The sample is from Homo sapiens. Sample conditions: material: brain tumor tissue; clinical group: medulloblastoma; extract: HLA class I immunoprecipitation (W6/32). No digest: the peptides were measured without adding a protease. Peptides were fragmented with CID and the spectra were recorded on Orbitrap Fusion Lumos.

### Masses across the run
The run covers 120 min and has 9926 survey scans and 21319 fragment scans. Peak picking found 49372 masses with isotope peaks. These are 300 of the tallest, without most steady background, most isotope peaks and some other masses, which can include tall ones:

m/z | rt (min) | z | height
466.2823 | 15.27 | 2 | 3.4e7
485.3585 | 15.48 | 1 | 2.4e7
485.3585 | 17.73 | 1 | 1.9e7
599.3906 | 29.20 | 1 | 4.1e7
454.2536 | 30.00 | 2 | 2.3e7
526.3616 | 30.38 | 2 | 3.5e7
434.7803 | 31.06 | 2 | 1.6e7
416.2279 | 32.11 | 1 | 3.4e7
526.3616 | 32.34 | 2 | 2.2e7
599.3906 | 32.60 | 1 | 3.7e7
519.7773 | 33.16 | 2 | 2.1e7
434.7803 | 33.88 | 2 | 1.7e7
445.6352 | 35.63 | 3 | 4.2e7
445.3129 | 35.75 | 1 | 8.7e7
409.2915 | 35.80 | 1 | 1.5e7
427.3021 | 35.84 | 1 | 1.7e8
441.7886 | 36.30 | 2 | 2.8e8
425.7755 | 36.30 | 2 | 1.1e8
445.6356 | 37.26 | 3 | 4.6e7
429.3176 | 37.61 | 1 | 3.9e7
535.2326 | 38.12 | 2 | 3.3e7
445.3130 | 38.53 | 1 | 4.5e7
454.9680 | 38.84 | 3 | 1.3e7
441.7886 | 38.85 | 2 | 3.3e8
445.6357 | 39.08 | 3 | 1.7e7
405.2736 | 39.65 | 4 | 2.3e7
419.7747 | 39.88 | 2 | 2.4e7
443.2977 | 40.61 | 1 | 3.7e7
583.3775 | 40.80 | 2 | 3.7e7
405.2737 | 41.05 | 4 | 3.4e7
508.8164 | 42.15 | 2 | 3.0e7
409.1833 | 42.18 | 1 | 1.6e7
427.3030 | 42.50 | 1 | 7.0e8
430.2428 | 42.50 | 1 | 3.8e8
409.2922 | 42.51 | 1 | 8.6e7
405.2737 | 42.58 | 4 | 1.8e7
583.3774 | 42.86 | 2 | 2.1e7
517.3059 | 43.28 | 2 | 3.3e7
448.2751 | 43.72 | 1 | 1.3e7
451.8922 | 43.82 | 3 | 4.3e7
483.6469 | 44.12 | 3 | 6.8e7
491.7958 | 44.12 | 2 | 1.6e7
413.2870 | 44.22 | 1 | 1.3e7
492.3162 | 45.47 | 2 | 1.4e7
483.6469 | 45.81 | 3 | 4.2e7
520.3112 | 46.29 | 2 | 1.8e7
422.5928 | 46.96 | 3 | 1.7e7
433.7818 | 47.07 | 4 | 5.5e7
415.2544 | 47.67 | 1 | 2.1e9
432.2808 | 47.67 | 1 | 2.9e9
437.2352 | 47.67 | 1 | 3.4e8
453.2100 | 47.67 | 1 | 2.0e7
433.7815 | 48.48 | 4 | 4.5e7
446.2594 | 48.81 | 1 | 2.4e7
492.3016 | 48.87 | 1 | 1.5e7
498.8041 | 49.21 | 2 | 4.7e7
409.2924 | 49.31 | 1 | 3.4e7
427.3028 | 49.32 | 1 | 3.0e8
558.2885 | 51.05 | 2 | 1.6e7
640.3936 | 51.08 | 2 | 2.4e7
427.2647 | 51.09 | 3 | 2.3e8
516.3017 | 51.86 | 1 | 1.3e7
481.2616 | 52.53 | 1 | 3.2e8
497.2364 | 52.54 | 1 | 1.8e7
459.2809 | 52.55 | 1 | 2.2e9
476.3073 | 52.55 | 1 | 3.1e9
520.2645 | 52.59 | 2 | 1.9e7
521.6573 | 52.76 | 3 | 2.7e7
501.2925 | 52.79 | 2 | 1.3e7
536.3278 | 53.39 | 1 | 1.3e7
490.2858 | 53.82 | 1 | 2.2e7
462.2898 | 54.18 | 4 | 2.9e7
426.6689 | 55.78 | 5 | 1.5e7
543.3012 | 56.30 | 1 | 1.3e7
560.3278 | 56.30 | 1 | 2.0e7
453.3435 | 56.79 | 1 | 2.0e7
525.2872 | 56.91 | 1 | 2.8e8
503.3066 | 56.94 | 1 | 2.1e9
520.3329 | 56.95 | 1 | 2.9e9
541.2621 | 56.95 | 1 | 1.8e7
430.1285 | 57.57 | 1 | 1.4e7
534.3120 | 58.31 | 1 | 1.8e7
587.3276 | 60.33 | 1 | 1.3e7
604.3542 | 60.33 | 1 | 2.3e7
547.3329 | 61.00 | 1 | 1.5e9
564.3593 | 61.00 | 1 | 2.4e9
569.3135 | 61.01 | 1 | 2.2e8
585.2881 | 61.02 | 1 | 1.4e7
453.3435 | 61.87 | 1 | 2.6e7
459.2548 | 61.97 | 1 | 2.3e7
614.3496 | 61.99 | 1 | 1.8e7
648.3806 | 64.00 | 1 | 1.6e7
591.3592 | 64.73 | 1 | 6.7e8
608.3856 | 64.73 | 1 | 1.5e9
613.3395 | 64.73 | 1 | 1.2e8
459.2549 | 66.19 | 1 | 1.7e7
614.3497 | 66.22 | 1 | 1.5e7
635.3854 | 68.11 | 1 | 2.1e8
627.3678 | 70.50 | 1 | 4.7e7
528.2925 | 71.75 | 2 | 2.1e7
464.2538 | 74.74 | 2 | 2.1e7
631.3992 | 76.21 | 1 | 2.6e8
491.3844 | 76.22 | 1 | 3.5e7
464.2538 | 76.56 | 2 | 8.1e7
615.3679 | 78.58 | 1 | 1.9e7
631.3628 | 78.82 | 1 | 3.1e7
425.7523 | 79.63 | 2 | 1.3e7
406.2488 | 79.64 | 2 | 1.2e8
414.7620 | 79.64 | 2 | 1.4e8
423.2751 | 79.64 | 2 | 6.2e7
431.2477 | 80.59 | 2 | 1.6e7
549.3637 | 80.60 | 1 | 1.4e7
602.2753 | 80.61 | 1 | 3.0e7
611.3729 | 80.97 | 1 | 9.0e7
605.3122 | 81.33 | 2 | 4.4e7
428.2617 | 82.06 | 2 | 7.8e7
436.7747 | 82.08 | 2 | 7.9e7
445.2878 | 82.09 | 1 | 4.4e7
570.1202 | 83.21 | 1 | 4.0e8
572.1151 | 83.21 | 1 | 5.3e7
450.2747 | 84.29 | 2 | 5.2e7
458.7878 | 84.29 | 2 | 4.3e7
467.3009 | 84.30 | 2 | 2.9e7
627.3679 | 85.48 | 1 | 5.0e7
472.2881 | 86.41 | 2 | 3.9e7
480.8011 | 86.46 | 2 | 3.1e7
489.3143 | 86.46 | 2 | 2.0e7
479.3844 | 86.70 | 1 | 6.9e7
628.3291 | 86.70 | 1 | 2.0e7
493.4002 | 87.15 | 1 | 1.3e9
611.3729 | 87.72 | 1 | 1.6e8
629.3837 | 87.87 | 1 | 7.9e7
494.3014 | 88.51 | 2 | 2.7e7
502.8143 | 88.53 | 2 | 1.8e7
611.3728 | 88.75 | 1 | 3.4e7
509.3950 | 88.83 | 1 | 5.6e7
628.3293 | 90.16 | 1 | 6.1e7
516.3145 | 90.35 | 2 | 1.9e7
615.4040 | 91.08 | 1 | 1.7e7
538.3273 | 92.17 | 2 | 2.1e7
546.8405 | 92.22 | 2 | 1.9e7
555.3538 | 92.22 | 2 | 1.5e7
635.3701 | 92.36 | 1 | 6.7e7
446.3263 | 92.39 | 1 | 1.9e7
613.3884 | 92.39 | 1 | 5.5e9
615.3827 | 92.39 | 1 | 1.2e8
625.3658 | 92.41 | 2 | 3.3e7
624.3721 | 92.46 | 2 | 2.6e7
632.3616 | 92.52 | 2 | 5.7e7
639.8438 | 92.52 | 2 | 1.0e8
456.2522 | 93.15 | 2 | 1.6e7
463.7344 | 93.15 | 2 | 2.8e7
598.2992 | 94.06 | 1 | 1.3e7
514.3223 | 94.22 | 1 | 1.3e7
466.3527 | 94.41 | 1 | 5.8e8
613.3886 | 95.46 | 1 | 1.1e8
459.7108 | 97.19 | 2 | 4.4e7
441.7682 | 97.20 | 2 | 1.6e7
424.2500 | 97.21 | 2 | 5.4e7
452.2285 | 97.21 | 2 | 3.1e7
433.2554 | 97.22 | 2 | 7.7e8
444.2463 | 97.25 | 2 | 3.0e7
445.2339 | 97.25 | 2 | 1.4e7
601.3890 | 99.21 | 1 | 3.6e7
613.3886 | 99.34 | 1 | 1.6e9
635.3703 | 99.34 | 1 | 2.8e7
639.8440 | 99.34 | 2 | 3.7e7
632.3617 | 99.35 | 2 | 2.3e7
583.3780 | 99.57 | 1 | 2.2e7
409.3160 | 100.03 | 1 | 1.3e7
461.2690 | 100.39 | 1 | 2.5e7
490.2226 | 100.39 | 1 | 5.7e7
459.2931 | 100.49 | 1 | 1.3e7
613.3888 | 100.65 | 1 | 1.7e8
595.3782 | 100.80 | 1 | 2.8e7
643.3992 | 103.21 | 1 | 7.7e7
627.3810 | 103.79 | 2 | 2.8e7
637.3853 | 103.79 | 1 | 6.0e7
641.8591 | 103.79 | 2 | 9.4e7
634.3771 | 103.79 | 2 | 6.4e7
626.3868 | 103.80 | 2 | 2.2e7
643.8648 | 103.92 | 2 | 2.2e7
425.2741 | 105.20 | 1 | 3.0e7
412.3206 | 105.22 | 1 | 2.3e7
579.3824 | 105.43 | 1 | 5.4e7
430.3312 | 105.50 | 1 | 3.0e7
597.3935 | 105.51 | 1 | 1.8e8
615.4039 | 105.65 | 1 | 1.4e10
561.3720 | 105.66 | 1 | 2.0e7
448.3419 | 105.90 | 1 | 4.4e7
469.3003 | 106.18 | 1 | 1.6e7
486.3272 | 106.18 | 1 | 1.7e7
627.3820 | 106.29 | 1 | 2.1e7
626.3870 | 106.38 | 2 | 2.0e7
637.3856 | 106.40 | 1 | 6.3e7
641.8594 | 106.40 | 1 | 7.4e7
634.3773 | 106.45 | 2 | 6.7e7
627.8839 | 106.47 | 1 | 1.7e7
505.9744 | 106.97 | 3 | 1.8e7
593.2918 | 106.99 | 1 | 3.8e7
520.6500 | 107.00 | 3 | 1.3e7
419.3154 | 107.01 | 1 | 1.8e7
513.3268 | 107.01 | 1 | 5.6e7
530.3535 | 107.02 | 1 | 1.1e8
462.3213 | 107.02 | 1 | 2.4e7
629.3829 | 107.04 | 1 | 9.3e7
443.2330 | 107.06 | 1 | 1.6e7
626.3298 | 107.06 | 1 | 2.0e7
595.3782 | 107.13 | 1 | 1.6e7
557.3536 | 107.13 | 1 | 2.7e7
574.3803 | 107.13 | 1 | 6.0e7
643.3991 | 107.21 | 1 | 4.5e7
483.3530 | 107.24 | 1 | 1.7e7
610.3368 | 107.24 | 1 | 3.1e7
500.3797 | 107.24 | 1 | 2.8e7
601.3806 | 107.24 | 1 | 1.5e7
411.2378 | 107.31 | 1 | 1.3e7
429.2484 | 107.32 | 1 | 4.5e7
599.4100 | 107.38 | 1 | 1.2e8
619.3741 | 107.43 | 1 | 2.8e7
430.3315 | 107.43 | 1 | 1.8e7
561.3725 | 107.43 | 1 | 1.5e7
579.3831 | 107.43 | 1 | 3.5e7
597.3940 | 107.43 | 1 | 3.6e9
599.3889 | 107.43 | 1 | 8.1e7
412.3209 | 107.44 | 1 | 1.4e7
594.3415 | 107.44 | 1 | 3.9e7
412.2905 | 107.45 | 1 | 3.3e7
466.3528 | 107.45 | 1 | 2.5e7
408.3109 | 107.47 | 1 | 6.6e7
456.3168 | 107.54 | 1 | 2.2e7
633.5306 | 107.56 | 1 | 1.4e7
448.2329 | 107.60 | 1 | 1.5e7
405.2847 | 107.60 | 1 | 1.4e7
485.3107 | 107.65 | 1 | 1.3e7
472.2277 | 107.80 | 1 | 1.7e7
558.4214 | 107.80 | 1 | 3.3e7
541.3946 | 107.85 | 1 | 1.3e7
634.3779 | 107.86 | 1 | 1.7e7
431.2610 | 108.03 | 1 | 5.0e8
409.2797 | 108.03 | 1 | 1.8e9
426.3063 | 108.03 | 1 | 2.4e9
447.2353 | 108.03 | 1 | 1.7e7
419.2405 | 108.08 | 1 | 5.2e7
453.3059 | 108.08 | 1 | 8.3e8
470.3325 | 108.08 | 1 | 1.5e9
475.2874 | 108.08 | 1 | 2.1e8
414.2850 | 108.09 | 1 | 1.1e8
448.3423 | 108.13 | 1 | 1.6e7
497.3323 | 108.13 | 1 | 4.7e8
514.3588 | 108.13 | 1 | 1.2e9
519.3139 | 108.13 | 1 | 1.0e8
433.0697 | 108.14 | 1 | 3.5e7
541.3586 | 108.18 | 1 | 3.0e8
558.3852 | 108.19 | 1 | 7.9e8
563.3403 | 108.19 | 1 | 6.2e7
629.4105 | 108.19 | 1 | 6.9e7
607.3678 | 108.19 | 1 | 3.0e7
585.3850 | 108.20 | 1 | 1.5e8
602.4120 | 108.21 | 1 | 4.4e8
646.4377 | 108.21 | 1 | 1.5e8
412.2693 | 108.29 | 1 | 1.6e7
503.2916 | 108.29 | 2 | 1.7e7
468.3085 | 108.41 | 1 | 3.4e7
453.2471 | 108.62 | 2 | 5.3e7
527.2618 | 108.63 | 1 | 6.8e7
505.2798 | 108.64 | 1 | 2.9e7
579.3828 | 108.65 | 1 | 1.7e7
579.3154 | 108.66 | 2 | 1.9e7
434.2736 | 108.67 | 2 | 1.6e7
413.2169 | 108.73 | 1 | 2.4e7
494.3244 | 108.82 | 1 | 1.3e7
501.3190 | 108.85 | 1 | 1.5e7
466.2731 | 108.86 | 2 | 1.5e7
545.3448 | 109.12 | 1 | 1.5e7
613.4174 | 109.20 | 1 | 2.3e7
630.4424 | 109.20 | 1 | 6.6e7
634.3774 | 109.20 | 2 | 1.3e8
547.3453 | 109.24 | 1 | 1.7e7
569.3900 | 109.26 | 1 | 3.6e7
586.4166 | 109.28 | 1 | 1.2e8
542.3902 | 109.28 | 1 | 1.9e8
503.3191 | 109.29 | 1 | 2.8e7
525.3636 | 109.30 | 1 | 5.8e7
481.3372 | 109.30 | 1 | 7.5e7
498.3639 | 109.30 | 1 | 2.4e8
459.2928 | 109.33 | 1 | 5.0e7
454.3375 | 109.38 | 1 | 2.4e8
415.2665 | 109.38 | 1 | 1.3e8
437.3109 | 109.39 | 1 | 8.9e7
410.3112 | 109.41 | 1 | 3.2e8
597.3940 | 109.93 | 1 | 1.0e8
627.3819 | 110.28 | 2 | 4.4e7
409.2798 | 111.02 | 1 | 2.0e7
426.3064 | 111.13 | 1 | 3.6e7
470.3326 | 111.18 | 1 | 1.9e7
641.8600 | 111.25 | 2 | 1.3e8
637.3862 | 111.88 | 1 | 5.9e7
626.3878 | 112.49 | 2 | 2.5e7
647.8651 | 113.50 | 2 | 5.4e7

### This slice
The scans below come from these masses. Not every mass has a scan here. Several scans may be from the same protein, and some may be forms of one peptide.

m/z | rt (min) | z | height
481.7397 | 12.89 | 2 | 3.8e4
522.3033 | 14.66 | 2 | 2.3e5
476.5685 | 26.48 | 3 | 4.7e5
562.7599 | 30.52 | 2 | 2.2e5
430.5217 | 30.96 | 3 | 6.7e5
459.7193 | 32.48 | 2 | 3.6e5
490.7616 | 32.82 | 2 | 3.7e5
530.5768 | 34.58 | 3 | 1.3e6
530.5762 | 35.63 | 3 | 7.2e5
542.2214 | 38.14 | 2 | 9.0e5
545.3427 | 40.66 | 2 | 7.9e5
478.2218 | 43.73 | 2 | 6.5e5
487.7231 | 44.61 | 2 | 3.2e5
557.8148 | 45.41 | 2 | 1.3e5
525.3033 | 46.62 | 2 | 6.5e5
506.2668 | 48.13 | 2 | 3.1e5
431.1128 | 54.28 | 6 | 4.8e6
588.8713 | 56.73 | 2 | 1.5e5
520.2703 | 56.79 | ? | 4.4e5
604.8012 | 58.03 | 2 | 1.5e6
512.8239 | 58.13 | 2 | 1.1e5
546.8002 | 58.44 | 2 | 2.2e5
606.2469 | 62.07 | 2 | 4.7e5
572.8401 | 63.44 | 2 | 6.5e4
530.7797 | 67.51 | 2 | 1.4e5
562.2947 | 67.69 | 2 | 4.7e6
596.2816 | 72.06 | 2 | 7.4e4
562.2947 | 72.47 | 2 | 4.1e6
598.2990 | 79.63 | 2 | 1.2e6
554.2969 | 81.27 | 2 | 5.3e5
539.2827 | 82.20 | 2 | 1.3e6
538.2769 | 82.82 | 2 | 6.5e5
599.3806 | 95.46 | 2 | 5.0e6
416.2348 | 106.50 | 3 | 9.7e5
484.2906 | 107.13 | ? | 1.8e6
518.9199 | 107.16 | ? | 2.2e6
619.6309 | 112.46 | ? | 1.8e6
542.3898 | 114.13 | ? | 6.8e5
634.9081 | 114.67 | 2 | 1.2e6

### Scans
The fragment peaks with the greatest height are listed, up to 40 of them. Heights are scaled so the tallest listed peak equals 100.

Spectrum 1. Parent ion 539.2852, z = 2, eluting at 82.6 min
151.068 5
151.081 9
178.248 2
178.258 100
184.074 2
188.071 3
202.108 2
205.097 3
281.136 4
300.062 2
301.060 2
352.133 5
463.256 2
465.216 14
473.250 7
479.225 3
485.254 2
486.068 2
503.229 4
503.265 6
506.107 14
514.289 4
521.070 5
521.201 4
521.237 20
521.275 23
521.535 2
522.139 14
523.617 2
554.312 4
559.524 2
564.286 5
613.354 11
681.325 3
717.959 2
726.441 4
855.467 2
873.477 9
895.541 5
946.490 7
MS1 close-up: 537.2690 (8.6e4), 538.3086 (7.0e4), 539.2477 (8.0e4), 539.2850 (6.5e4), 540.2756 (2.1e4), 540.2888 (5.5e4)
ID: LVATEVLM(+15.99)W
Estimated confidence: 99%
Alternative assignments: none found
Protein: ATP synthase F(0) complex subunit g, mitochondrial (ATP5MG, O75964)
Ion assignments:
m/z 205.097: y1
m/z 352.133: y2
m/z 465.216: y3
m/z 514.289: b5
m/z 564.286: y4
m/z 613.354: b6
m/z 726.441: b7
m/z 855.467: b8-H2O
m/z 873.477: b8

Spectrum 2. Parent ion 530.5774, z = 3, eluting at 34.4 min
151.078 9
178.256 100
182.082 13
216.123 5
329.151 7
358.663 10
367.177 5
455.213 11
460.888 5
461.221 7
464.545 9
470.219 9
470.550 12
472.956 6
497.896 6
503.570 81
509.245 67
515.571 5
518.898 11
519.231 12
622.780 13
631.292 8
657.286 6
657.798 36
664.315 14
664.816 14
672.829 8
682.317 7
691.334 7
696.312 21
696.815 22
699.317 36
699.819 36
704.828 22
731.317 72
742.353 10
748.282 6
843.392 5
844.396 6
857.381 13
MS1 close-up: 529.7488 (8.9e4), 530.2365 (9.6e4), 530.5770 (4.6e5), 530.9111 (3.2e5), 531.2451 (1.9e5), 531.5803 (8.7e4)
ID: KM(+15.99)WRDDREQFY
Estimated confidence: 99%
Alternative assignments: none found
Protein: Ubiquitin-conjugating enzyme E2 G2 (UBE2G2, P60604)
Ion assignments:
m/z 182.082: y1
m/z 329.151: y2
m/z 358.663: b5-NH3++
m/z 367.177: b5++
m/z 509.245: p-CH4SO+++
m/z 622.780: b9-NH3++
m/z 631.292: b9++
m/z 657.798: y9++
m/z 696.312: b10-NH3++
m/z 696.815: b10-NH3++ 13C
m/z 699.317: y10-CH4SO++
m/z 699.819: y10-CH4SO++ 13C
m/z 704.828: b10++
m/z 731.317: y10++
m/z 742.353: y5
m/z 857.381: y6

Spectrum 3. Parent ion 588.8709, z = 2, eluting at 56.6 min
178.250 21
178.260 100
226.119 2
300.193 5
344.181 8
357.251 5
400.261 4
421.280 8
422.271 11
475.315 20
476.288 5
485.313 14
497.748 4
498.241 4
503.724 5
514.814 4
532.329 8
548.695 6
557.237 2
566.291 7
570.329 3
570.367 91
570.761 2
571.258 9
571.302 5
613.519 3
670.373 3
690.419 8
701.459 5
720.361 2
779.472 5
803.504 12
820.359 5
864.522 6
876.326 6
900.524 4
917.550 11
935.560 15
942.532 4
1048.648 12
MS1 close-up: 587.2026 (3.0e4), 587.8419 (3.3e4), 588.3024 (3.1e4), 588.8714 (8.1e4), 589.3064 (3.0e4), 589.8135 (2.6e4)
ID: KLAYTLLNKL
Estimated confidence: 99%
Alternative assignments: none found
Protein: Disco-interacting protein 2 homolog B (DIP2B, Q9P265) (or a close relative)
Ion assignments:
m/z 476.288: b4
m/z 514.814: b9-NH3++
m/z 690.419: b6
m/z 701.459: y6
m/z 803.504: b7
m/z 864.522: y7
m/z 900.524: b8-NH3
m/z 917.550: b8
m/z 935.560: y8
m/z 1048.648: y9

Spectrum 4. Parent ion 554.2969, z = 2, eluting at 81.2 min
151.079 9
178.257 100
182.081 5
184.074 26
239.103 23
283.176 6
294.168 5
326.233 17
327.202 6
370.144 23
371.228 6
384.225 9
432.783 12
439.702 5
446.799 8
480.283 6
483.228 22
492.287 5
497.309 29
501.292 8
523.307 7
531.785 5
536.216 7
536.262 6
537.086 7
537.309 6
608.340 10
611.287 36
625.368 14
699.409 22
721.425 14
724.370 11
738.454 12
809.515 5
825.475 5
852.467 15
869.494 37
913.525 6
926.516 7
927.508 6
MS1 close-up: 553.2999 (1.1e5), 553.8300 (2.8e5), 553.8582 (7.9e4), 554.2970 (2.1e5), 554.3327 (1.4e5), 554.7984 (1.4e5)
ID: VIGNIGALMGY
Estimated confidence: 99%
Alternative assignments: none found
Protein: Interferon alpha-inducible protein 6 (IFI6, P09912)
Ion assignments:
m/z 182.081: y1
m/z 239.103: y2
m/z 370.144: y3
m/z 384.225: b4
m/z 480.283: b5-NH3
m/z 483.228: y4
m/z 497.309: b5
m/z 537.309: b6-NH3
m/z 608.340: b7-NH3
m/z 611.287: y6
m/z 625.368: b7
m/z 721.425: b8-NH3
m/z 724.370: y7
m/z 738.454: b8
m/z 852.467: b9-NH3
m/z 869.494: b9
m/z 926.516: b10

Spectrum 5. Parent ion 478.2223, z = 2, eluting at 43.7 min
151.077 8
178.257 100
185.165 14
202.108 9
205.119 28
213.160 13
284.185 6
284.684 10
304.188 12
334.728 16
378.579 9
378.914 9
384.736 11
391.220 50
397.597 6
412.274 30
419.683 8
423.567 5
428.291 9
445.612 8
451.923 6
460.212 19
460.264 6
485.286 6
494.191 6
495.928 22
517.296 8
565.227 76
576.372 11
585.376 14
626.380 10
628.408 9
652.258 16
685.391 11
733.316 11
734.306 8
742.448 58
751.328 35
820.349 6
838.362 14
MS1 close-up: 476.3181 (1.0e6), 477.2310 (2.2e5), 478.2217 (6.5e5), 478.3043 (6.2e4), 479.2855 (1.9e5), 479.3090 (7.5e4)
ID: TDYNASVSV
Estimated confidence: 99%
Alternative assignments: none found
Protein: Heterogeneous nuclear ribonucleoprotein K (HNRNPK, P61978)
Ion assignments:
m/z 205.119: y2
m/z 304.188: y3
m/z 391.220: y4
m/z 494.191: b4
m/z 565.227: b5
m/z 652.258: b6
m/z 733.316: b7-H2O
m/z 734.306: b7-NH3
m/z 751.328: b7
m/z 820.349: b8-H2O
m/z 838.362: b8

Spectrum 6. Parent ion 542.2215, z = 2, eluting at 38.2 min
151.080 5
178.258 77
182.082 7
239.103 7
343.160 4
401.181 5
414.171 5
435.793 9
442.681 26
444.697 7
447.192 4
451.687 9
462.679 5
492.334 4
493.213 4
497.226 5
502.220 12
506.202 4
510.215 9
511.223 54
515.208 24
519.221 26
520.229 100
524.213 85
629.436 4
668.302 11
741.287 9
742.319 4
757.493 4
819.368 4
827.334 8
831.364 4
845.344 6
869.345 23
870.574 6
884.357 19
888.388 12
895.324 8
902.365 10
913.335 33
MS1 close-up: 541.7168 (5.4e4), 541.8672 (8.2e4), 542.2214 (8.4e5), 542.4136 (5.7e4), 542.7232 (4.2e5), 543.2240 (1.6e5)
ID: (-17.03)-QENRKCCGY
Estimated confidence: 99%
Alternative assignments: none found
Protein: ERI1 exoribonuclease 2 (ERI2, A8K979)
Ion assignments:
m/z 182.082: y1
m/z 239.103: y2
m/z 414.171: b7-H2O++
m/z 442.681: b8-H2O++
m/z 451.687: b8++
m/z 493.213: b4-H2O
m/z 511.223: b4
m/z 742.319: b6
m/z 827.334: b7-H2O
m/z 845.344: b7
m/z 884.357: b8-H2O
m/z 902.365: b8

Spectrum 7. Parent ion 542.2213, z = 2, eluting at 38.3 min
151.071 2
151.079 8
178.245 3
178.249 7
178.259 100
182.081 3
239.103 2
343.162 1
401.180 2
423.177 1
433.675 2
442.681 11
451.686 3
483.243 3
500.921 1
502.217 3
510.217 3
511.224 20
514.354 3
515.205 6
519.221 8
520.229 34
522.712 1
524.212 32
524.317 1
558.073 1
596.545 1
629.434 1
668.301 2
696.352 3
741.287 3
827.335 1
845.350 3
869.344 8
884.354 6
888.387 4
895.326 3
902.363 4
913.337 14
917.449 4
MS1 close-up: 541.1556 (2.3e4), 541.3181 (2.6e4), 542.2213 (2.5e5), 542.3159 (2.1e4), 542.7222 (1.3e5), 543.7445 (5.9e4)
The same precursor as scan 6 and at about the same time. Recurring here: scan 6's b4, b7, b8, b8++, y1 and y2.
ID: (-17.03)-QENRKCCGY
Estimated confidence: 90%
Alternative assignments: none found
Protein: ERI1 exoribonuclease 2 (ERI2, A8K979)
Ion assignments:
m/z 182.081: y1
m/z 239.103: y2
m/z 423.177: b7++
m/z 442.681: b8-H2O++
m/z 451.686: b8++
m/z 511.224: b4
m/z 827.335: b7-H2O
m/z 845.350: b7
m/z 884.354: b8-H2O
m/z 902.363: b8

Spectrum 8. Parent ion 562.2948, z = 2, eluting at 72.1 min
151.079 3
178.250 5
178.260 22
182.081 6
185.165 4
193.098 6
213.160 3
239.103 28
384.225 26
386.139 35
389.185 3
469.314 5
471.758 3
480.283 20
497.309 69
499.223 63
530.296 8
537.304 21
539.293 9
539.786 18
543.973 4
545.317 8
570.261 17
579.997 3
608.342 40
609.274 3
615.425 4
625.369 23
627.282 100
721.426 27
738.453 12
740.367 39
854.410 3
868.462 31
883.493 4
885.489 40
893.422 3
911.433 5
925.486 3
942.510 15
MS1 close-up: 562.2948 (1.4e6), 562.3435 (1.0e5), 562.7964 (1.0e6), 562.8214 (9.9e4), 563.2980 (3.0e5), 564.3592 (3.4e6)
Against scan 4, the neutral mass is about 16.00 Da heavier. Shared peaks include that scan's b4, b5, b7, b8, y1 and y2. Moved by the same mass: scan 4's b9 to 885.489, b10 to 942.510, y3 to 386.139, y4 to 499.223, y6 to 627.282.
ID: VIGNIGALM(+15.99)GY
Estimated confidence: 99%
Alternative assignments: none found
Protein: Interferon alpha-inducible protein 6 (IFI6, P09912)
Ion assignments:
m/z 182.081: y1
m/z 185.165: a2
m/z 213.160: b2
m/z 239.103: y2
m/z 384.225: b4
m/z 386.139: y3
m/z 389.185: internal GALM(+15.99)
m/z 469.314: a5
m/z 480.283: b5-NH3
m/z 497.309: b5
m/z 499.223: y4
m/z 530.296: p-CH4SO++
m/z 537.304: b6-NH3
m/z 570.261: y5
m/z 608.342: b7-NH3
m/z 625.369: b7
m/z 627.282: y6
m/z 721.426: b8-NH3
m/z 738.453: b8
m/z 740.367: y7
m/z 854.410: y8
m/z 868.462: b9-NH3
m/z 885.489: b9
m/z 911.433: y9
m/z 925.486: b10-NH3
m/z 942.510: b10

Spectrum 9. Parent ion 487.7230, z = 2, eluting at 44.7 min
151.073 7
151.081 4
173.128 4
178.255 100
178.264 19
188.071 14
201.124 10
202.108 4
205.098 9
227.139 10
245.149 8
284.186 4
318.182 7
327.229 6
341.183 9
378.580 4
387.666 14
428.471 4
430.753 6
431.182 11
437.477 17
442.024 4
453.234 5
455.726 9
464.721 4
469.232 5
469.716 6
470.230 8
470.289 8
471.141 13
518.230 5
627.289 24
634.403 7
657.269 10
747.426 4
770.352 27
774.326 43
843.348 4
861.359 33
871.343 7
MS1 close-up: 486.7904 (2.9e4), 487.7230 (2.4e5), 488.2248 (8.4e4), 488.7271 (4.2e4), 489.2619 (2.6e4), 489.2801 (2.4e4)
ID: ISM(+15.99)GDHLW
Estimated confidence: 99%
Alternative assignments: none found
Protein: Glutamine synthetase (GLUL, P15104)
Ion assignments:
m/z 173.128: a2
m/z 201.124: b2
m/z 205.098: y1
m/z 318.182: y2
m/z 341.183: b4-CH4SO
m/z 387.666: y6++
m/z 431.182: y7++
m/z 455.726: p-CH4SO++
m/z 627.289: y5
m/z 657.269: b6
m/z 770.352: b7
m/z 774.326: y6
m/z 843.348: y7-H2O
m/z 861.359: y7

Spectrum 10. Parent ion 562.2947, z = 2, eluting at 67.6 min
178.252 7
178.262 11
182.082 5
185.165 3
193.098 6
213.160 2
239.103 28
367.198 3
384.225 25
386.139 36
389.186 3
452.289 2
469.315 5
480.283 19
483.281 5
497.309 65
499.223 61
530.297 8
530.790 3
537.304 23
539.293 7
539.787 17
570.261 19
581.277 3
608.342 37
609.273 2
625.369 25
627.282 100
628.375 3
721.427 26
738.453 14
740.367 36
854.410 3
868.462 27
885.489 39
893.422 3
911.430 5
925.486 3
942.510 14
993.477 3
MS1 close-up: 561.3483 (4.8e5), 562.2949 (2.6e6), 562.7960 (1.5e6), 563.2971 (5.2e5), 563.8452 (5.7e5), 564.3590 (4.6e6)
The same precursor as scan 8, but 5 min earlier. Recurring here: that scan's y2, y3, y4, y5, y6, y7, y8 and y9.
ID: VIGNIGALM(+15.99)GY
Estimated confidence: 99%
Alternative assignments: none found
Protein: Interferon alpha-inducible protein 6 (IFI6, P09912)
Ion assignments:
m/z 182.082: y1
m/z 185.165: a2
m/z 213.160: b2
m/z 239.103: y2
m/z 367.198: b4-NH3
m/z 384.225: b4
m/z 386.139: y3
m/z 389.186: internal GALM(+15.99)
m/z 469.315: a5
m/z 480.283: b5-NH3
m/z 497.309: b5
m/z 499.223: y4
m/z 530.297: p-CH4SO++
m/z 537.304: b6-NH3
m/z 570.261: y5
m/z 608.342: b7-NH3
m/z 625.369: b7
m/z 627.282: y6
m/z 721.427: b8-NH3
m/z 738.453: b8
m/z 740.367: y7
m/z 854.410: y8
m/z 868.462: b9-NH3
m/z 885.489: b9
m/z 911.430: y9
m/z 925.486: b10-NH3
m/z 942.510: b10

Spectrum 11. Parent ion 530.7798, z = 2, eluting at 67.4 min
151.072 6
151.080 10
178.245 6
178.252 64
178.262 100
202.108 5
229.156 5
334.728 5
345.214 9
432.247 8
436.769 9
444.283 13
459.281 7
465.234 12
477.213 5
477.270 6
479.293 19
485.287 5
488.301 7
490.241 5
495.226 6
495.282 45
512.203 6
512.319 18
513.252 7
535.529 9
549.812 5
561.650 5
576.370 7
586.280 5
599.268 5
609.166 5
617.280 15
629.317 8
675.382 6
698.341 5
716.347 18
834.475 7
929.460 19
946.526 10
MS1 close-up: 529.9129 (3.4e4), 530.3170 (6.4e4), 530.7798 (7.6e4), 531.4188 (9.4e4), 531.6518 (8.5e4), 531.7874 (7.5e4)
ID: SEGETIVNVL
Estimated confidence: 90%
Alternative assignments: none found
Protein: Disco-interacting protein 2 homolog B (DIP2B, Q9P265)
Ion assignments:
m/z 345.214: y3
m/z 444.283: y4
m/z 599.268: b6-H2O
m/z 617.280: b6
m/z 698.341: b7-H2O
m/z 716.347: b7
m/z 929.460: b9

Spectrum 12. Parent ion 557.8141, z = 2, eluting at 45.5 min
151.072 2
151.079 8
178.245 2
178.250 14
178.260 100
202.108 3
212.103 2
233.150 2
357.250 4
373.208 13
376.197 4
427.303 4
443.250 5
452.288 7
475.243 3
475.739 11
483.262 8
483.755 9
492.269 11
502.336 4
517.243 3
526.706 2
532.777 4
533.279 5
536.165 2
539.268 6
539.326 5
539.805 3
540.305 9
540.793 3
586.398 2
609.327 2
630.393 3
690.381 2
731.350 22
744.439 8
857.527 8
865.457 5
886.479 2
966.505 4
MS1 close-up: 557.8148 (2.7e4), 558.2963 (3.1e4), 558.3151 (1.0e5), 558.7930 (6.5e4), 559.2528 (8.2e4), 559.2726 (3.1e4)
ID: QEINQRLTL
Estimated confidence: 99%
Alternative assignments: none found
Protein: Kalirin (KALRN, O60229)
Ion assignments:
m/z 233.150: y2
m/z 376.197: b6-H2O++
m/z 483.262: b8-H2O++
m/z 483.755: b8-NH3++
m/z 492.269: b8++
m/z 502.336: y4
m/z 630.393: y5
m/z 744.439: y6
m/z 857.527: y7
m/z 865.457: b7-NH3
m/z 966.505: b8-NH3

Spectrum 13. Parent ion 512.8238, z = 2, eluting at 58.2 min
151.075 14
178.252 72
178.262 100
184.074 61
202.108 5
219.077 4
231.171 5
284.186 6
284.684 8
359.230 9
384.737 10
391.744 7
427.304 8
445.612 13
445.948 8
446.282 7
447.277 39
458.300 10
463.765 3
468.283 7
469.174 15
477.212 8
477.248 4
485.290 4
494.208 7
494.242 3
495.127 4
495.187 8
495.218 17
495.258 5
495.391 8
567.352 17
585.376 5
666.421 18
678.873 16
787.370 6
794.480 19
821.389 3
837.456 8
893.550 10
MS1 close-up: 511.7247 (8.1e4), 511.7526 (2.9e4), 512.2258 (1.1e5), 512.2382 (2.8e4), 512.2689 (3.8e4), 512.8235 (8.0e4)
ID: KEPIVVQVL
Estimated confidence: 99%
Alternative assignments: none found
Protein: E3 ubiquitin-protein ligase PDZRN3 (PDZRN3, Q9UPQ7) (or a close relative)
Ion assignments:
m/z 231.171: y2
m/z 359.230: y3
m/z 447.277: b8++
m/z 458.300: y4
m/z 468.283: b4
m/z 567.352: b5
m/z 666.421: b6
m/z 794.480: b7
m/z 893.550: b8

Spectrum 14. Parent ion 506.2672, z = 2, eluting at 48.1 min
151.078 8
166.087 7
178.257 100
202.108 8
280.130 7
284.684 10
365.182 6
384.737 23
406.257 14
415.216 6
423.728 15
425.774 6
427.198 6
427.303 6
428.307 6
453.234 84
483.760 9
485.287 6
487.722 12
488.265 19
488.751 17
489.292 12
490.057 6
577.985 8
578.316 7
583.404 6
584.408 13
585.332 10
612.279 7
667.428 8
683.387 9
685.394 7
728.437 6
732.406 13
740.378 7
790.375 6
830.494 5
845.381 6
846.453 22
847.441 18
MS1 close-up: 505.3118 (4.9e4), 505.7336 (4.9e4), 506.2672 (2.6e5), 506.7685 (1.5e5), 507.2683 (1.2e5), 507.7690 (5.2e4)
ID: GTIKGQFNF
Estimated confidence: 99%
Alternative assignments: none found
Protein: Tuberin (TSC2, P49815)
Ion assignments:
m/z 166.087: y1
m/z 280.130: y2
m/z 415.216: b8-NH3++
m/z 423.728: b8++
m/z 427.198: y3
m/z 585.332: b6
m/z 612.279: y5
m/z 732.406: b7
m/z 740.378: y6
m/z 846.453: b8

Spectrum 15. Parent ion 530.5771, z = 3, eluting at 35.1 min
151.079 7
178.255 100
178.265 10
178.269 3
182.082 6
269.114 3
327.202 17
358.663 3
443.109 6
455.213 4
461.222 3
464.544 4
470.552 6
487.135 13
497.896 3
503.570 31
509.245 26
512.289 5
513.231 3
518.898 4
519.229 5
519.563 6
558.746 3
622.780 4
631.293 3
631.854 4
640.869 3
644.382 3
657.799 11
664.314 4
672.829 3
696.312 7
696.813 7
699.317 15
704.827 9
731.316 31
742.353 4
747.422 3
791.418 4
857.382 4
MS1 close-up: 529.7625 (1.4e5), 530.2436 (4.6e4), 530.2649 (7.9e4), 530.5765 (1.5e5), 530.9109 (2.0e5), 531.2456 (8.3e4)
Same precursor as scan 2. Recurring here: that scan's b9++, b10++, y1, y5, y6, y9++ and y10++.
ID: KM(+15.99)WRDDREQFY
Estimated confidence: 99%
Alternative assignments: none found
Protein: Ubiquitin-conjugating enzyme E2 G2 (UBE2G2, P60604)
Ion assignments:
m/z 182.082: y1
m/z 358.663: b5-NH3++
m/z 509.245: p-CH4SO+++
m/z 558.746: b8-NH3++
m/z 622.780: b9-NH3++
m/z 631.293: b9++
m/z 657.799: y9++
m/z 696.312: b10-NH3++
m/z 696.813: b10-NH3++ 13C
m/z 699.317: y10-CH4SO++
m/z 704.827: b10++
m/z 731.316: y10++
m/z 742.353: y5
m/z 857.382: y6

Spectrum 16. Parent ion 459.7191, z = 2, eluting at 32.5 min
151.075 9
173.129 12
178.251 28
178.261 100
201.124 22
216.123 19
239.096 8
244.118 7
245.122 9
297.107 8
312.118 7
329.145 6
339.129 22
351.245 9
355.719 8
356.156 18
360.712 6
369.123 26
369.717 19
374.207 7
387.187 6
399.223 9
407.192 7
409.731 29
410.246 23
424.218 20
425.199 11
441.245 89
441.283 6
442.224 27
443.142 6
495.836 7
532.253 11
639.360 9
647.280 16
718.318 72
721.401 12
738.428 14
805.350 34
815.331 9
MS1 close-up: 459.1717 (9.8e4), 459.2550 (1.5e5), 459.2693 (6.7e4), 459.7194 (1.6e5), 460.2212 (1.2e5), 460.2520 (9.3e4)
ID: ISADTHQF
Estimated confidence: 98%
Alternative assignments: none found
Protein: Endoplasmic reticulum-Golgi intermediate compartment protein 2 (ERGIC2, Q96RQ1)
Ion assignments:
m/z 173.129: a2
m/z 201.124: b2
m/z 387.187: b4
m/z 532.253: y4
m/z 647.280: y5
m/z 718.318: y6
m/z 805.350: y7

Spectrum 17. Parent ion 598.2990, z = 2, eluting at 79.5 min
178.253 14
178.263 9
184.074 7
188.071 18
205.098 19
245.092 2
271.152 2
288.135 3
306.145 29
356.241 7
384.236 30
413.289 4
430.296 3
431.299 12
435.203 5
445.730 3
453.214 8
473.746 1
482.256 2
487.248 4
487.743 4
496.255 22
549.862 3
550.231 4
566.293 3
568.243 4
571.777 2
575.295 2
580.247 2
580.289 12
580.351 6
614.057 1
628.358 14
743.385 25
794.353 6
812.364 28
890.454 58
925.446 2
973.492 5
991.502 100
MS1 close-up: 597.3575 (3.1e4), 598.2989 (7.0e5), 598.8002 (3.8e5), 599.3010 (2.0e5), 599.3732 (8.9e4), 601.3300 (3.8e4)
ID: RNLPFDFTW
Estimated confidence: 99%
Alternative assignments: none found
Protein: Heterogeneous nuclear ribonucleoprotein M (HNRNPM, P52272)
Ion assignments:
m/z 205.098: y1
m/z 271.152: b2
m/z 288.135: y2-H2O
m/z 306.145: y2
m/z 356.241: a3
m/z 384.236: b3
m/z 435.203: y3-H2O
m/z 445.730: b7++
m/z 453.214: y3
m/z 487.248: b8-H2O++
m/z 487.743: b8-NH3++
m/z 496.255: b8++
m/z 550.231: y4-H2O
m/z 568.243: y4
m/z 628.358: b5
m/z 743.385: b6
m/z 794.353: y6-H2O
m/z 812.364: y6
m/z 890.454: b7
m/z 925.446: y7
m/z 973.492: b8-H2O
m/z 991.502: b8

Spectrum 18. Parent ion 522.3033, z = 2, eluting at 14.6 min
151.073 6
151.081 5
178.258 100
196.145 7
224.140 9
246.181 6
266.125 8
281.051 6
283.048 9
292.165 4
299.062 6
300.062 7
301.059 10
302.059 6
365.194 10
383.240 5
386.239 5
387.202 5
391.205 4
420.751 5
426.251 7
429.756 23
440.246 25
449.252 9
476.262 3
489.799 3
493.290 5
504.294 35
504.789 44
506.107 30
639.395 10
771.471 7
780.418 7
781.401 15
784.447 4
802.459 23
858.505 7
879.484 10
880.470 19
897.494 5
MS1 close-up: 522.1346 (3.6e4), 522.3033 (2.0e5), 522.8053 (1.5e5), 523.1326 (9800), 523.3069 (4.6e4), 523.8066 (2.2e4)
ID: QLYKGAHVK
Estimated confidence: 99%
Alternative assignments: none found
Protein: F-box only protein 11 (FBXO11, Q86XK2)
Ion assignments:
m/z 224.140: b2-H2O
m/z 246.181: y2
m/z 266.125: internal GAH
m/z 365.194: internal GAHV
m/z 383.240: y3
m/z 387.202: b3-H2O
m/z 391.205: b7-NH3++
m/z 440.246: b8-H2O++
m/z 449.252: b8++
m/z 639.395: y6
m/z 780.418: b7-H2O
m/z 781.401: b7-NH3
m/z 802.459: y7
m/z 879.484: b8-H2O
m/z 880.470: b8-NH3
m/z 897.494: b8

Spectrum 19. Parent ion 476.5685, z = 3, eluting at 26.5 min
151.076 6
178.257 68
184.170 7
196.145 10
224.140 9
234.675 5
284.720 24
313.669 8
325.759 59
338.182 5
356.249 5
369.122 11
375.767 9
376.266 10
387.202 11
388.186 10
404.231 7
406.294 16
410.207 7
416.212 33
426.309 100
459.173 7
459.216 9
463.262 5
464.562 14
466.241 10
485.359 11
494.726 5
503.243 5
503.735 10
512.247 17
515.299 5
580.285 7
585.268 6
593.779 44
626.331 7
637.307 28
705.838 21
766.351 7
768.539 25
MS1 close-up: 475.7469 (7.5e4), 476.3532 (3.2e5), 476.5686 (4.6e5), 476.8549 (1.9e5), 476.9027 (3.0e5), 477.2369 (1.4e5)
ID: QLYKEEGNQRY
Estimated confidence: 99%
Alternative assignments: none found
Protein: Tetratricopeptide repeat protein 9C (TTC9C, Q8N5M4)
Ion assignments:
m/z 224.140: b2-H2O
m/z 338.182: y2
m/z 387.202: b3-H2O
m/z 388.186: b3-NH3
m/z 466.241: y3
m/z 503.243: y8-H2O++
m/z 503.735: y8-NH3++
m/z 512.247: y8++
m/z 515.299: b4-H2O
m/z 580.285: y4
m/z 585.268: y9-NH3++
m/z 593.779: y9++
m/z 637.307: y5
m/z 766.351: y6

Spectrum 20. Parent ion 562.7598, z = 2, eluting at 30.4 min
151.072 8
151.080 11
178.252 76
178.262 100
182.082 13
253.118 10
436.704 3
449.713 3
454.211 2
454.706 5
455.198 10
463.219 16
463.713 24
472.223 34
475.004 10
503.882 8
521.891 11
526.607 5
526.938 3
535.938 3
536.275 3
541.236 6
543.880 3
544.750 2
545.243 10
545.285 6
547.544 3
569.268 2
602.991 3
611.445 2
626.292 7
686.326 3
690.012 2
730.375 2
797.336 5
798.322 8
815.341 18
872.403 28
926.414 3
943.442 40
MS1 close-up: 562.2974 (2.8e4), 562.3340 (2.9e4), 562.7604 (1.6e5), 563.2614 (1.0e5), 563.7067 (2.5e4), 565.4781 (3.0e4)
ID: KQGSGNNWAY
Estimated confidence: 90%
Alternative assignments: none found
Protein: Tubulin delta chain (TUBD1, Q9UJT1)
Ion assignments:
m/z 182.082: y1
m/z 253.118: y2
m/z 436.704: b8++
m/z 463.219: b9-H2O++
m/z 463.713: b9-NH3++
m/z 472.223: b9++
m/z 686.326: b7
m/z 872.403: b8
m/z 926.414: b9-NH3
m/z 943.442: b9

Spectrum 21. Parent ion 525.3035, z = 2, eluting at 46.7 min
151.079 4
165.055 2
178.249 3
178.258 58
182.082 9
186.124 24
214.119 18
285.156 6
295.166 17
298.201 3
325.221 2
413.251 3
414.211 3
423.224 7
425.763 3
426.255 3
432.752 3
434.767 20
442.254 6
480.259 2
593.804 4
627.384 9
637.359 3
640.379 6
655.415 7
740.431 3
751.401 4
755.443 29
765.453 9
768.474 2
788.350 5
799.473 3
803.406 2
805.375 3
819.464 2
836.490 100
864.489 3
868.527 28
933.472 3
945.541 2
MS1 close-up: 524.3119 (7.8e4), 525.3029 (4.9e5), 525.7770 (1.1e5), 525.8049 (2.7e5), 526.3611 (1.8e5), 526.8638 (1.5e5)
ID: NVAKTIQLY
Estimated confidence: 99%
Alternative assignments: none found
Protein: Conserved oligomeric Golgi complex subunit 5 (COG5, Q9UP83)
Ion assignments:
m/z 182.082: y1
m/z 186.124: a2
m/z 214.119: b2
m/z 285.156: b3
m/z 295.166: y2
m/z 413.251: b4
m/z 423.224: y3
m/z 425.763: b8-H2O++
m/z 426.255: b8-NH3++
m/z 434.767: b8++
m/z 627.384: b6
m/z 637.359: y5
m/z 755.443: b7
m/z 765.453: y6
m/z 819.464: y7-NH3
m/z 836.490: y7
m/z 868.527: b8

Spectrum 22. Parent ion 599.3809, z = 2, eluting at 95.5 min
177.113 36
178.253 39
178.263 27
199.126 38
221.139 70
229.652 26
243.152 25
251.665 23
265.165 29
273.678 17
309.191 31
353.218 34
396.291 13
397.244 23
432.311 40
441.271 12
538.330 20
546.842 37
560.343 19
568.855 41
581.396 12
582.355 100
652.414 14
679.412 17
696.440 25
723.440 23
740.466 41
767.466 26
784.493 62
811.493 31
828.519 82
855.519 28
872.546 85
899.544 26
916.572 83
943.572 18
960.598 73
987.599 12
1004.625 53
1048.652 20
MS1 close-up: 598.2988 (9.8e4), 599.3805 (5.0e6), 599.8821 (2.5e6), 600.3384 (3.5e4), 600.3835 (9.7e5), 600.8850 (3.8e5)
ID: none found

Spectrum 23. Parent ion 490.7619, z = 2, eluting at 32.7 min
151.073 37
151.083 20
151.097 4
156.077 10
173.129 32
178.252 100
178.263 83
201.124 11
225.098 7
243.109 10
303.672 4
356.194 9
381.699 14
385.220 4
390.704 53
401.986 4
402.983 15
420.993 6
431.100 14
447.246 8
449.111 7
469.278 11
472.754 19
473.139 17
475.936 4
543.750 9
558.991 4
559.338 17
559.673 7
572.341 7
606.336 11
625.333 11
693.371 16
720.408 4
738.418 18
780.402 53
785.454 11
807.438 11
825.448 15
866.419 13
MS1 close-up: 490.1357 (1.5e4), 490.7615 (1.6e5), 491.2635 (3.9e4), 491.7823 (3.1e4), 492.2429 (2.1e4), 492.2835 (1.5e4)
ID: SLSSHLLSH
Estimated confidence: 99%
Alternative assignments: none found
Protein: Zinc finger protein 697 (ZNF697, Q5TEC3)
Ion assignments:
m/z 156.077: y1
m/z 173.129: a2
m/z 201.124: b2
m/z 225.098: y2-H2O
m/z 243.109: y2
m/z 303.672: y5++
m/z 356.194: y3
m/z 381.699: y7-H2O++
m/z 390.704: y7++
m/z 447.246: y8++
m/z 469.278: y4
m/z 606.336: y5
m/z 625.333: b6
m/z 693.371: y6
m/z 720.408: b7-H2O
m/z 738.418: b7
m/z 780.402: y7
m/z 807.438: b8-H2O
m/z 825.448: b8

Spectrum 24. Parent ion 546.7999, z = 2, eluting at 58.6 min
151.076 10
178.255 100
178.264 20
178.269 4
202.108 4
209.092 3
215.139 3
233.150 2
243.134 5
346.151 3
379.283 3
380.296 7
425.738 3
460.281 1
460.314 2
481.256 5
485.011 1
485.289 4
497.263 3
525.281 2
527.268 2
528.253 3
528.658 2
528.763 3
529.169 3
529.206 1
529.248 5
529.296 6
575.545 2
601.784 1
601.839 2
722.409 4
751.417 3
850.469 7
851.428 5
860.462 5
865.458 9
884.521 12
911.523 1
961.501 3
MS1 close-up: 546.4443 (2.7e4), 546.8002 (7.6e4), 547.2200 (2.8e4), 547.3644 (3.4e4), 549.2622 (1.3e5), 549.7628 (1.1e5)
ID: LEQDFKVTL
Estimated confidence: 90%
Alternative assignments: none found
Protein: MHC class II regulatory factor RFX1 (RFX1, P22670)
Ion assignments:
m/z 215.139: a2
m/z 233.150: y2
m/z 243.134: b2
m/z 425.738: y7++
m/z 460.314: y4
m/z 481.256: b8++
m/z 722.409: y6
m/z 850.469: y7
m/z 961.501: b8

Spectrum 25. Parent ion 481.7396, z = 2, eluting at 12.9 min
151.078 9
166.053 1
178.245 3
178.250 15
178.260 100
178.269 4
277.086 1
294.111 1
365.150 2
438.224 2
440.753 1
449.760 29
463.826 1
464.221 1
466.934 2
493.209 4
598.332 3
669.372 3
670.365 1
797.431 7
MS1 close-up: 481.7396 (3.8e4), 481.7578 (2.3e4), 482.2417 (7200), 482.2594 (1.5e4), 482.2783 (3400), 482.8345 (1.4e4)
ID: KANGVQAQM(+15.99)
Estimated confidence: 90%
Alternative assignments: none found
Protein: RNA-binding motif, single-stranded-interacting protein 3 (RBMS3, Q6XE24)
Ion assignments:
m/z 166.053: y1
m/z 277.086: y2-NH3
m/z 294.111: y2
m/z 365.150: y3
m/z 493.209: y4
m/z 598.332: b6
m/z 669.372: b7
m/z 797.431: b8

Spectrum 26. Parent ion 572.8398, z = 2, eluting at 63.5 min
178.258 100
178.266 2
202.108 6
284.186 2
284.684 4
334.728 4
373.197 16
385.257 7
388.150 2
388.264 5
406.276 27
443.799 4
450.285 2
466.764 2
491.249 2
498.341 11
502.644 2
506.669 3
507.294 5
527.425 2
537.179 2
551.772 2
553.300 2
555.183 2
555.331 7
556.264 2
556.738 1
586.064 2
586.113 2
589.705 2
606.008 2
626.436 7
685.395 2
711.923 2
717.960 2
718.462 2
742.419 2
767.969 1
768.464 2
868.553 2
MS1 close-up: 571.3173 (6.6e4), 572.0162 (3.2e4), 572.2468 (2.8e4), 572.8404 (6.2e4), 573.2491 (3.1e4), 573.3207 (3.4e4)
ID: EEFLKLPRL
Estimated confidence: 99%
Alternative assignments: none found
Protein: Influenza virus NS1A-binding protein (IVNS1ABP, Q9Y6Y0)
Ion assignments:
m/z 385.257: y3
m/z 388.150: b3-H2O
m/z 443.799: y7++
m/z 498.341: y4
m/z 507.294: b8++
m/z 626.436: y5
m/z 742.419: b6-H2O

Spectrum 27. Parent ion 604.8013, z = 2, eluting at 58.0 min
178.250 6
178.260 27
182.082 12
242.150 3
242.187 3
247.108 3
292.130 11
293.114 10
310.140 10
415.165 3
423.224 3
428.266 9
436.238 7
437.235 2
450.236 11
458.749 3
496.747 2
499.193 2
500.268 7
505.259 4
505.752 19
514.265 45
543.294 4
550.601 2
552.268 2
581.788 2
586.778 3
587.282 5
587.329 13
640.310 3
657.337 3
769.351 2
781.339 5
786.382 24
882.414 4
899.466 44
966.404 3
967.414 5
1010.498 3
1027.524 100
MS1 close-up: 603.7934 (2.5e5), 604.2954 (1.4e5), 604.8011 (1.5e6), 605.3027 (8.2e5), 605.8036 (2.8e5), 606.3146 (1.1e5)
ID: KLWDNELQY
Estimated confidence: 99%
Alternative assignments: none found
Protein: Protein farnesyltransferase/geranylgeranyltransferase type-1 subunit alpha (FNTA, P49354)
Ion assignments:
m/z 182.082: y1
m/z 242.150: internal LQ
m/z 242.187: b2
m/z 292.130: y2-H2O
m/z 293.114: y2-NH3
m/z 310.140: y2
m/z 423.224: y3
m/z 428.266: b3
m/z 450.236: b7++
m/z 505.259: b8-H2O++
m/z 505.752: b8-NH3++
m/z 514.265: b8++
m/z 543.294: b4
m/z 552.268: y4
m/z 640.310: b5-NH3
m/z 657.337: b5
m/z 769.351: b6-NH3
m/z 781.339: y6
m/z 786.382: b6
m/z 899.466: b7
m/z 967.414: y7
m/z 1010.498: b8-NH3
m/z 1027.524: b8

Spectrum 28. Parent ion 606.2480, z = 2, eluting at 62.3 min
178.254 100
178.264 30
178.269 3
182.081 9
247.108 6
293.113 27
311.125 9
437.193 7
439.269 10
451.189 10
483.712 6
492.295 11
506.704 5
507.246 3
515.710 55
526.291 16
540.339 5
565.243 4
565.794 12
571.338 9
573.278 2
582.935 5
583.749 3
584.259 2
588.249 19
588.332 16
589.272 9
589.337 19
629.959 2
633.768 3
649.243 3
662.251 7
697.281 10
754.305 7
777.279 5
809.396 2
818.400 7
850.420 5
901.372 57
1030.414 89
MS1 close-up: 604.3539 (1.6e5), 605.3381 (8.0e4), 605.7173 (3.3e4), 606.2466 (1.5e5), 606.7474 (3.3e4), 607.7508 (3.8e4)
ID: RMFDM(+15.99)GFEY
Estimated confidence: 98%
Alternative assignments: none found
Protein: ATP-dependent RNA helicase DDX42 (DDX42, Q86XP3)
Ion assignments:
m/z 182.081: y1
m/z 293.113: y2-H2O
m/z 311.125: y2
m/z 451.189: b7++
m/z 506.704: b8-H2O++
m/z 515.710: b8++
m/z 662.251: y5
m/z 697.281: b5
m/z 754.305: b6
m/z 777.279: y6
m/z 901.372: b7
m/z 1030.414: b8

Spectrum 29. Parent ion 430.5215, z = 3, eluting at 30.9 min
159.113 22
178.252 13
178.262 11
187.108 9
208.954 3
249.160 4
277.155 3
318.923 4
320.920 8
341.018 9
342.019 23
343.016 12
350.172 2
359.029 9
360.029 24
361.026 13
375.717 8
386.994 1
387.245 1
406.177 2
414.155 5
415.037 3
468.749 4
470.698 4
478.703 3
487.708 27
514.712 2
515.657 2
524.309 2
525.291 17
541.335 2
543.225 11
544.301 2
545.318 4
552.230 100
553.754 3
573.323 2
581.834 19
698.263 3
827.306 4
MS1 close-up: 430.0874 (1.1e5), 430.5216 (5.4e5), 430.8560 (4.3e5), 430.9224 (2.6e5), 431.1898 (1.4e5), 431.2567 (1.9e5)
ID: VSYEM(+15.99)YQWPA
Estimated confidence: 60%
Alternative assignments: none found
Protein: Lactosylceramide 1,3-N-acetyl-beta-D-glucosaminyltransferase (B3GNT5, Q9BYG0), if the peptide is right
Ion assignments:
m/z 159.113: a2
m/z 187.108: b2
m/z 350.172: b3

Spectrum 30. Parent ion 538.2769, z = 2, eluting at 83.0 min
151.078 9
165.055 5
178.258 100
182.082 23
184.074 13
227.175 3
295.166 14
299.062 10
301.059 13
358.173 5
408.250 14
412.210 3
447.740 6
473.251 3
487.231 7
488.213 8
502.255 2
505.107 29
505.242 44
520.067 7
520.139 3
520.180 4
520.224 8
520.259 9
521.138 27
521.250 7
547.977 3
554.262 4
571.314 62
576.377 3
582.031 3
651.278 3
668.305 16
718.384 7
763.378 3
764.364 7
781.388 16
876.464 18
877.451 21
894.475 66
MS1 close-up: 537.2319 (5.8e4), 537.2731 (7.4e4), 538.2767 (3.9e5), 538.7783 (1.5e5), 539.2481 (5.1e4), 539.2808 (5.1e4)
ID: SVGNFYLLY
Estimated confidence: 99%
Alternative assignments: none found
Protein: Dol-P-Glc:Glc(2)Man(9)GlcNAc(2)-PP-Dol alpha-1,2-glucosyltransferase (ALG10, Q5BKT4) (or a close relative)
Ion assignments:
m/z 182.082: y1
m/z 227.175: internal LL
m/z 295.166: y2
m/z 358.173: b4
m/z 408.250: y3
m/z 487.231: b5-H2O
m/z 488.213: b5-NH3
m/z 505.242: b5
m/z 571.314: y4
m/z 651.278: b6-NH3
m/z 668.305: b6
m/z 718.384: y5
m/z 763.378: b7-H2O
m/z 764.364: b7-NH3
m/z 781.388: b7
m/z 876.464: b8-H2O
m/z 877.451: b8-NH3
m/z 894.475: b8

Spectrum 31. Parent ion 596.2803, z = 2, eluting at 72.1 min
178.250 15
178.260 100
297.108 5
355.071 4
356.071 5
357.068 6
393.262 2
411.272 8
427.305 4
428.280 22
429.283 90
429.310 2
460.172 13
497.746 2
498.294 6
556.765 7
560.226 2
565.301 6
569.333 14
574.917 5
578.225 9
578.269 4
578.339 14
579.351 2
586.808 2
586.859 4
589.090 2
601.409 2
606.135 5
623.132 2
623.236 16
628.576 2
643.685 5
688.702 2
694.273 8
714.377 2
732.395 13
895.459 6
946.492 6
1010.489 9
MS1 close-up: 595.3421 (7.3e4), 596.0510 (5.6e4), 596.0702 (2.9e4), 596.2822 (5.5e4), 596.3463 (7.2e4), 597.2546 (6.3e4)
ID: LLGDVAYYDY
Estimated confidence: 99%
Alternative assignments: none found
Protein: Gamma-adducin (ADD3, Q9UEY8)
Ion assignments:
m/z 297.108: y2
m/z 460.172: y3
m/z 498.294: b5
m/z 569.333: b6
m/z 623.236: y4
m/z 694.273: y5
m/z 732.395: b7
m/z 895.459: b8
m/z 1010.489: b9

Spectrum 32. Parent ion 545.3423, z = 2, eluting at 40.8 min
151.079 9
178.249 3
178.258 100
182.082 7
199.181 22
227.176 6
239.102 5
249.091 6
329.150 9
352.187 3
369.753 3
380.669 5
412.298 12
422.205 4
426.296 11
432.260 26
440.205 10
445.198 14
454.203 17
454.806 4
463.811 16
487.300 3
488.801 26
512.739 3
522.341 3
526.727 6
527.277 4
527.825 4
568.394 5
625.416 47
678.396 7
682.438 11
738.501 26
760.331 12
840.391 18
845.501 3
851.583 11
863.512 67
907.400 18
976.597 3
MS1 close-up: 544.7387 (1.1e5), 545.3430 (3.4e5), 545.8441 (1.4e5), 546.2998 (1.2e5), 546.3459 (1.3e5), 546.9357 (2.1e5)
ID: IIGKRGIIGY
Estimated confidence: 99%
Alternative assignments: none found
Protein: ATP synthase F(0) complex subunit g, mitochondrial (ATP5MG, O75964)
Ion assignments:
m/z 182.082: y1
m/z 199.181: a2
m/z 227.176: b2
m/z 239.102: y2
m/z 352.187: y3
m/z 369.753: b7++
m/z 426.296: b8++
m/z 432.260: y8++
m/z 454.806: b9++
m/z 488.801: y9++
m/z 568.394: b5
m/z 625.416: b6
m/z 678.396: y6
m/z 738.501: b7
m/z 851.583: b8
m/z 863.512: y8
m/z 976.597: y9

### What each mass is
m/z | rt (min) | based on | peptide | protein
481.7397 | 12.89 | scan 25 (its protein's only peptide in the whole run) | KANGVQAQM(+15.99) | RBMS3 (rests on one peptide)
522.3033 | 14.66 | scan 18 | QLYKGAHVK | FBXO11
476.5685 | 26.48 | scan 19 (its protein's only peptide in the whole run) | QLYKEEGNQRY | TTC9C (rests on one peptide)
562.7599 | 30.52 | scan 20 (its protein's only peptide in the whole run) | KQGSGNNWAY | TUBD1 (rests on one peptide)
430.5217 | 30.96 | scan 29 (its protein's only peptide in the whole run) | VSYEM(+15.99)YQWPA (uncertain) | B3GNT5, if the peptide is right (rests on one peptide)
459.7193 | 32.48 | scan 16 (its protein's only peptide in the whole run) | ISADTHQF | ERGIC2 (rests on one peptide)
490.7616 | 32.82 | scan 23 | SLSSHLLSH | ZNF697
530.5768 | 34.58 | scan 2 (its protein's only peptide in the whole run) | KM(+15.99)WRDDREQFY | UBE2G2 (rests on one peptide)
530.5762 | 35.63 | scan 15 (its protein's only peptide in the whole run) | KM(+15.99)WRDDREQFY | UBE2G2 (rests on one peptide)
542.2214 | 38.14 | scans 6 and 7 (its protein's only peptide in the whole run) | (-17.03)-QENRKCCGY | ERI2 (rests on one peptide)
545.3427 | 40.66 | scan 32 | IIGKRGIIGY | ATP5MG
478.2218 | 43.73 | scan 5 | TDYNASVSV | HNRNPK
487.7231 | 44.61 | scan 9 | ISM(+15.99)GDHLW | GLUL
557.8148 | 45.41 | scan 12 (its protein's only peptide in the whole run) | QEINQRLTL | KALRN (rests on one peptide)
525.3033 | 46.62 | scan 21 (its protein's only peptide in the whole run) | NVAKTIQLY | COG5 (rests on one peptide)
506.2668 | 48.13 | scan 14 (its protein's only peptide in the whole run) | GTIKGQFNF | TSC2 (rests on one peptide)
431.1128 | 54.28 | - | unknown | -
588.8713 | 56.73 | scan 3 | KLAYTLLNKL | DIP2B (or a close relative)
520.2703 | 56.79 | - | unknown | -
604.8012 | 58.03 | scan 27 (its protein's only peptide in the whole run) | KLWDNELQY | FNTA (rests on one peptide)
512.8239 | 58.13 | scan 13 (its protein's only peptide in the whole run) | KEPIVVQVL | PDZRN3 (or a close relative) (rests on one peptide)
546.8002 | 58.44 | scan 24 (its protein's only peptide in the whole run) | LEQDFKVTL | RFX1 (rests on one peptide)
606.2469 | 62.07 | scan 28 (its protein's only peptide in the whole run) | RMFDM(+15.99)GFEY | DDX42 (rests on one peptide)
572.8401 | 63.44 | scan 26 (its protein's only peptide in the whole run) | EEFLKLPRL | IVNS1ABP (rests on one peptide)
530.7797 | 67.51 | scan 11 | SEGETIVNVL | DIP2B
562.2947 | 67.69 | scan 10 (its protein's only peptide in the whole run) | VIGNIGALM(+15.99)GY | IFI6 (rests on one peptide)
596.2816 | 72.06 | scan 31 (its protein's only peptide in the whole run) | LLGDVAYYDY | ADD3 (rests on one peptide)
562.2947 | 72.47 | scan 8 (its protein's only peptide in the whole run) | VIGNIGALM(+15.99)GY | IFI6 (rests on one peptide)
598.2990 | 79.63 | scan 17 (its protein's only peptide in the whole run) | RNLPFDFTW | HNRNPM (rests on one peptide)
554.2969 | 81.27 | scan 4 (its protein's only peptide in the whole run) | VIGNIGALMGY | IFI6 (rests on one peptide)
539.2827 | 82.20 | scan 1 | LVATEVLM(+15.99)W | ATP5MG
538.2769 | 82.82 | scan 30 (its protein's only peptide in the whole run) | SVGNFYLLY | ALG10 (or a close relative) (rests on one peptide)
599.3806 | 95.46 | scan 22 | unknown | -
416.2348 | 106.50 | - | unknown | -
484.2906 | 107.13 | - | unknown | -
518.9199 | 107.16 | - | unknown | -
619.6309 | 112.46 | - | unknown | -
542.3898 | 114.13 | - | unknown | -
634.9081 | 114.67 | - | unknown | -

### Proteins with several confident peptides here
- Scans 1 and 32: 2 peptides of ATP synthase F(0) complex subunit g, mitochondrial (ATP5MG, O75964). These scans cover residues 78-86 and 92-101 of its 103 residues.
- Scans 3 and 11: 2 peptides of Disco-interacting protein 2 homolog B (DIP2B, Q9P265). These scans cover residues 380-389 and 550-559 of its 1576 residues. 1 of the peptides could also come from a close relative.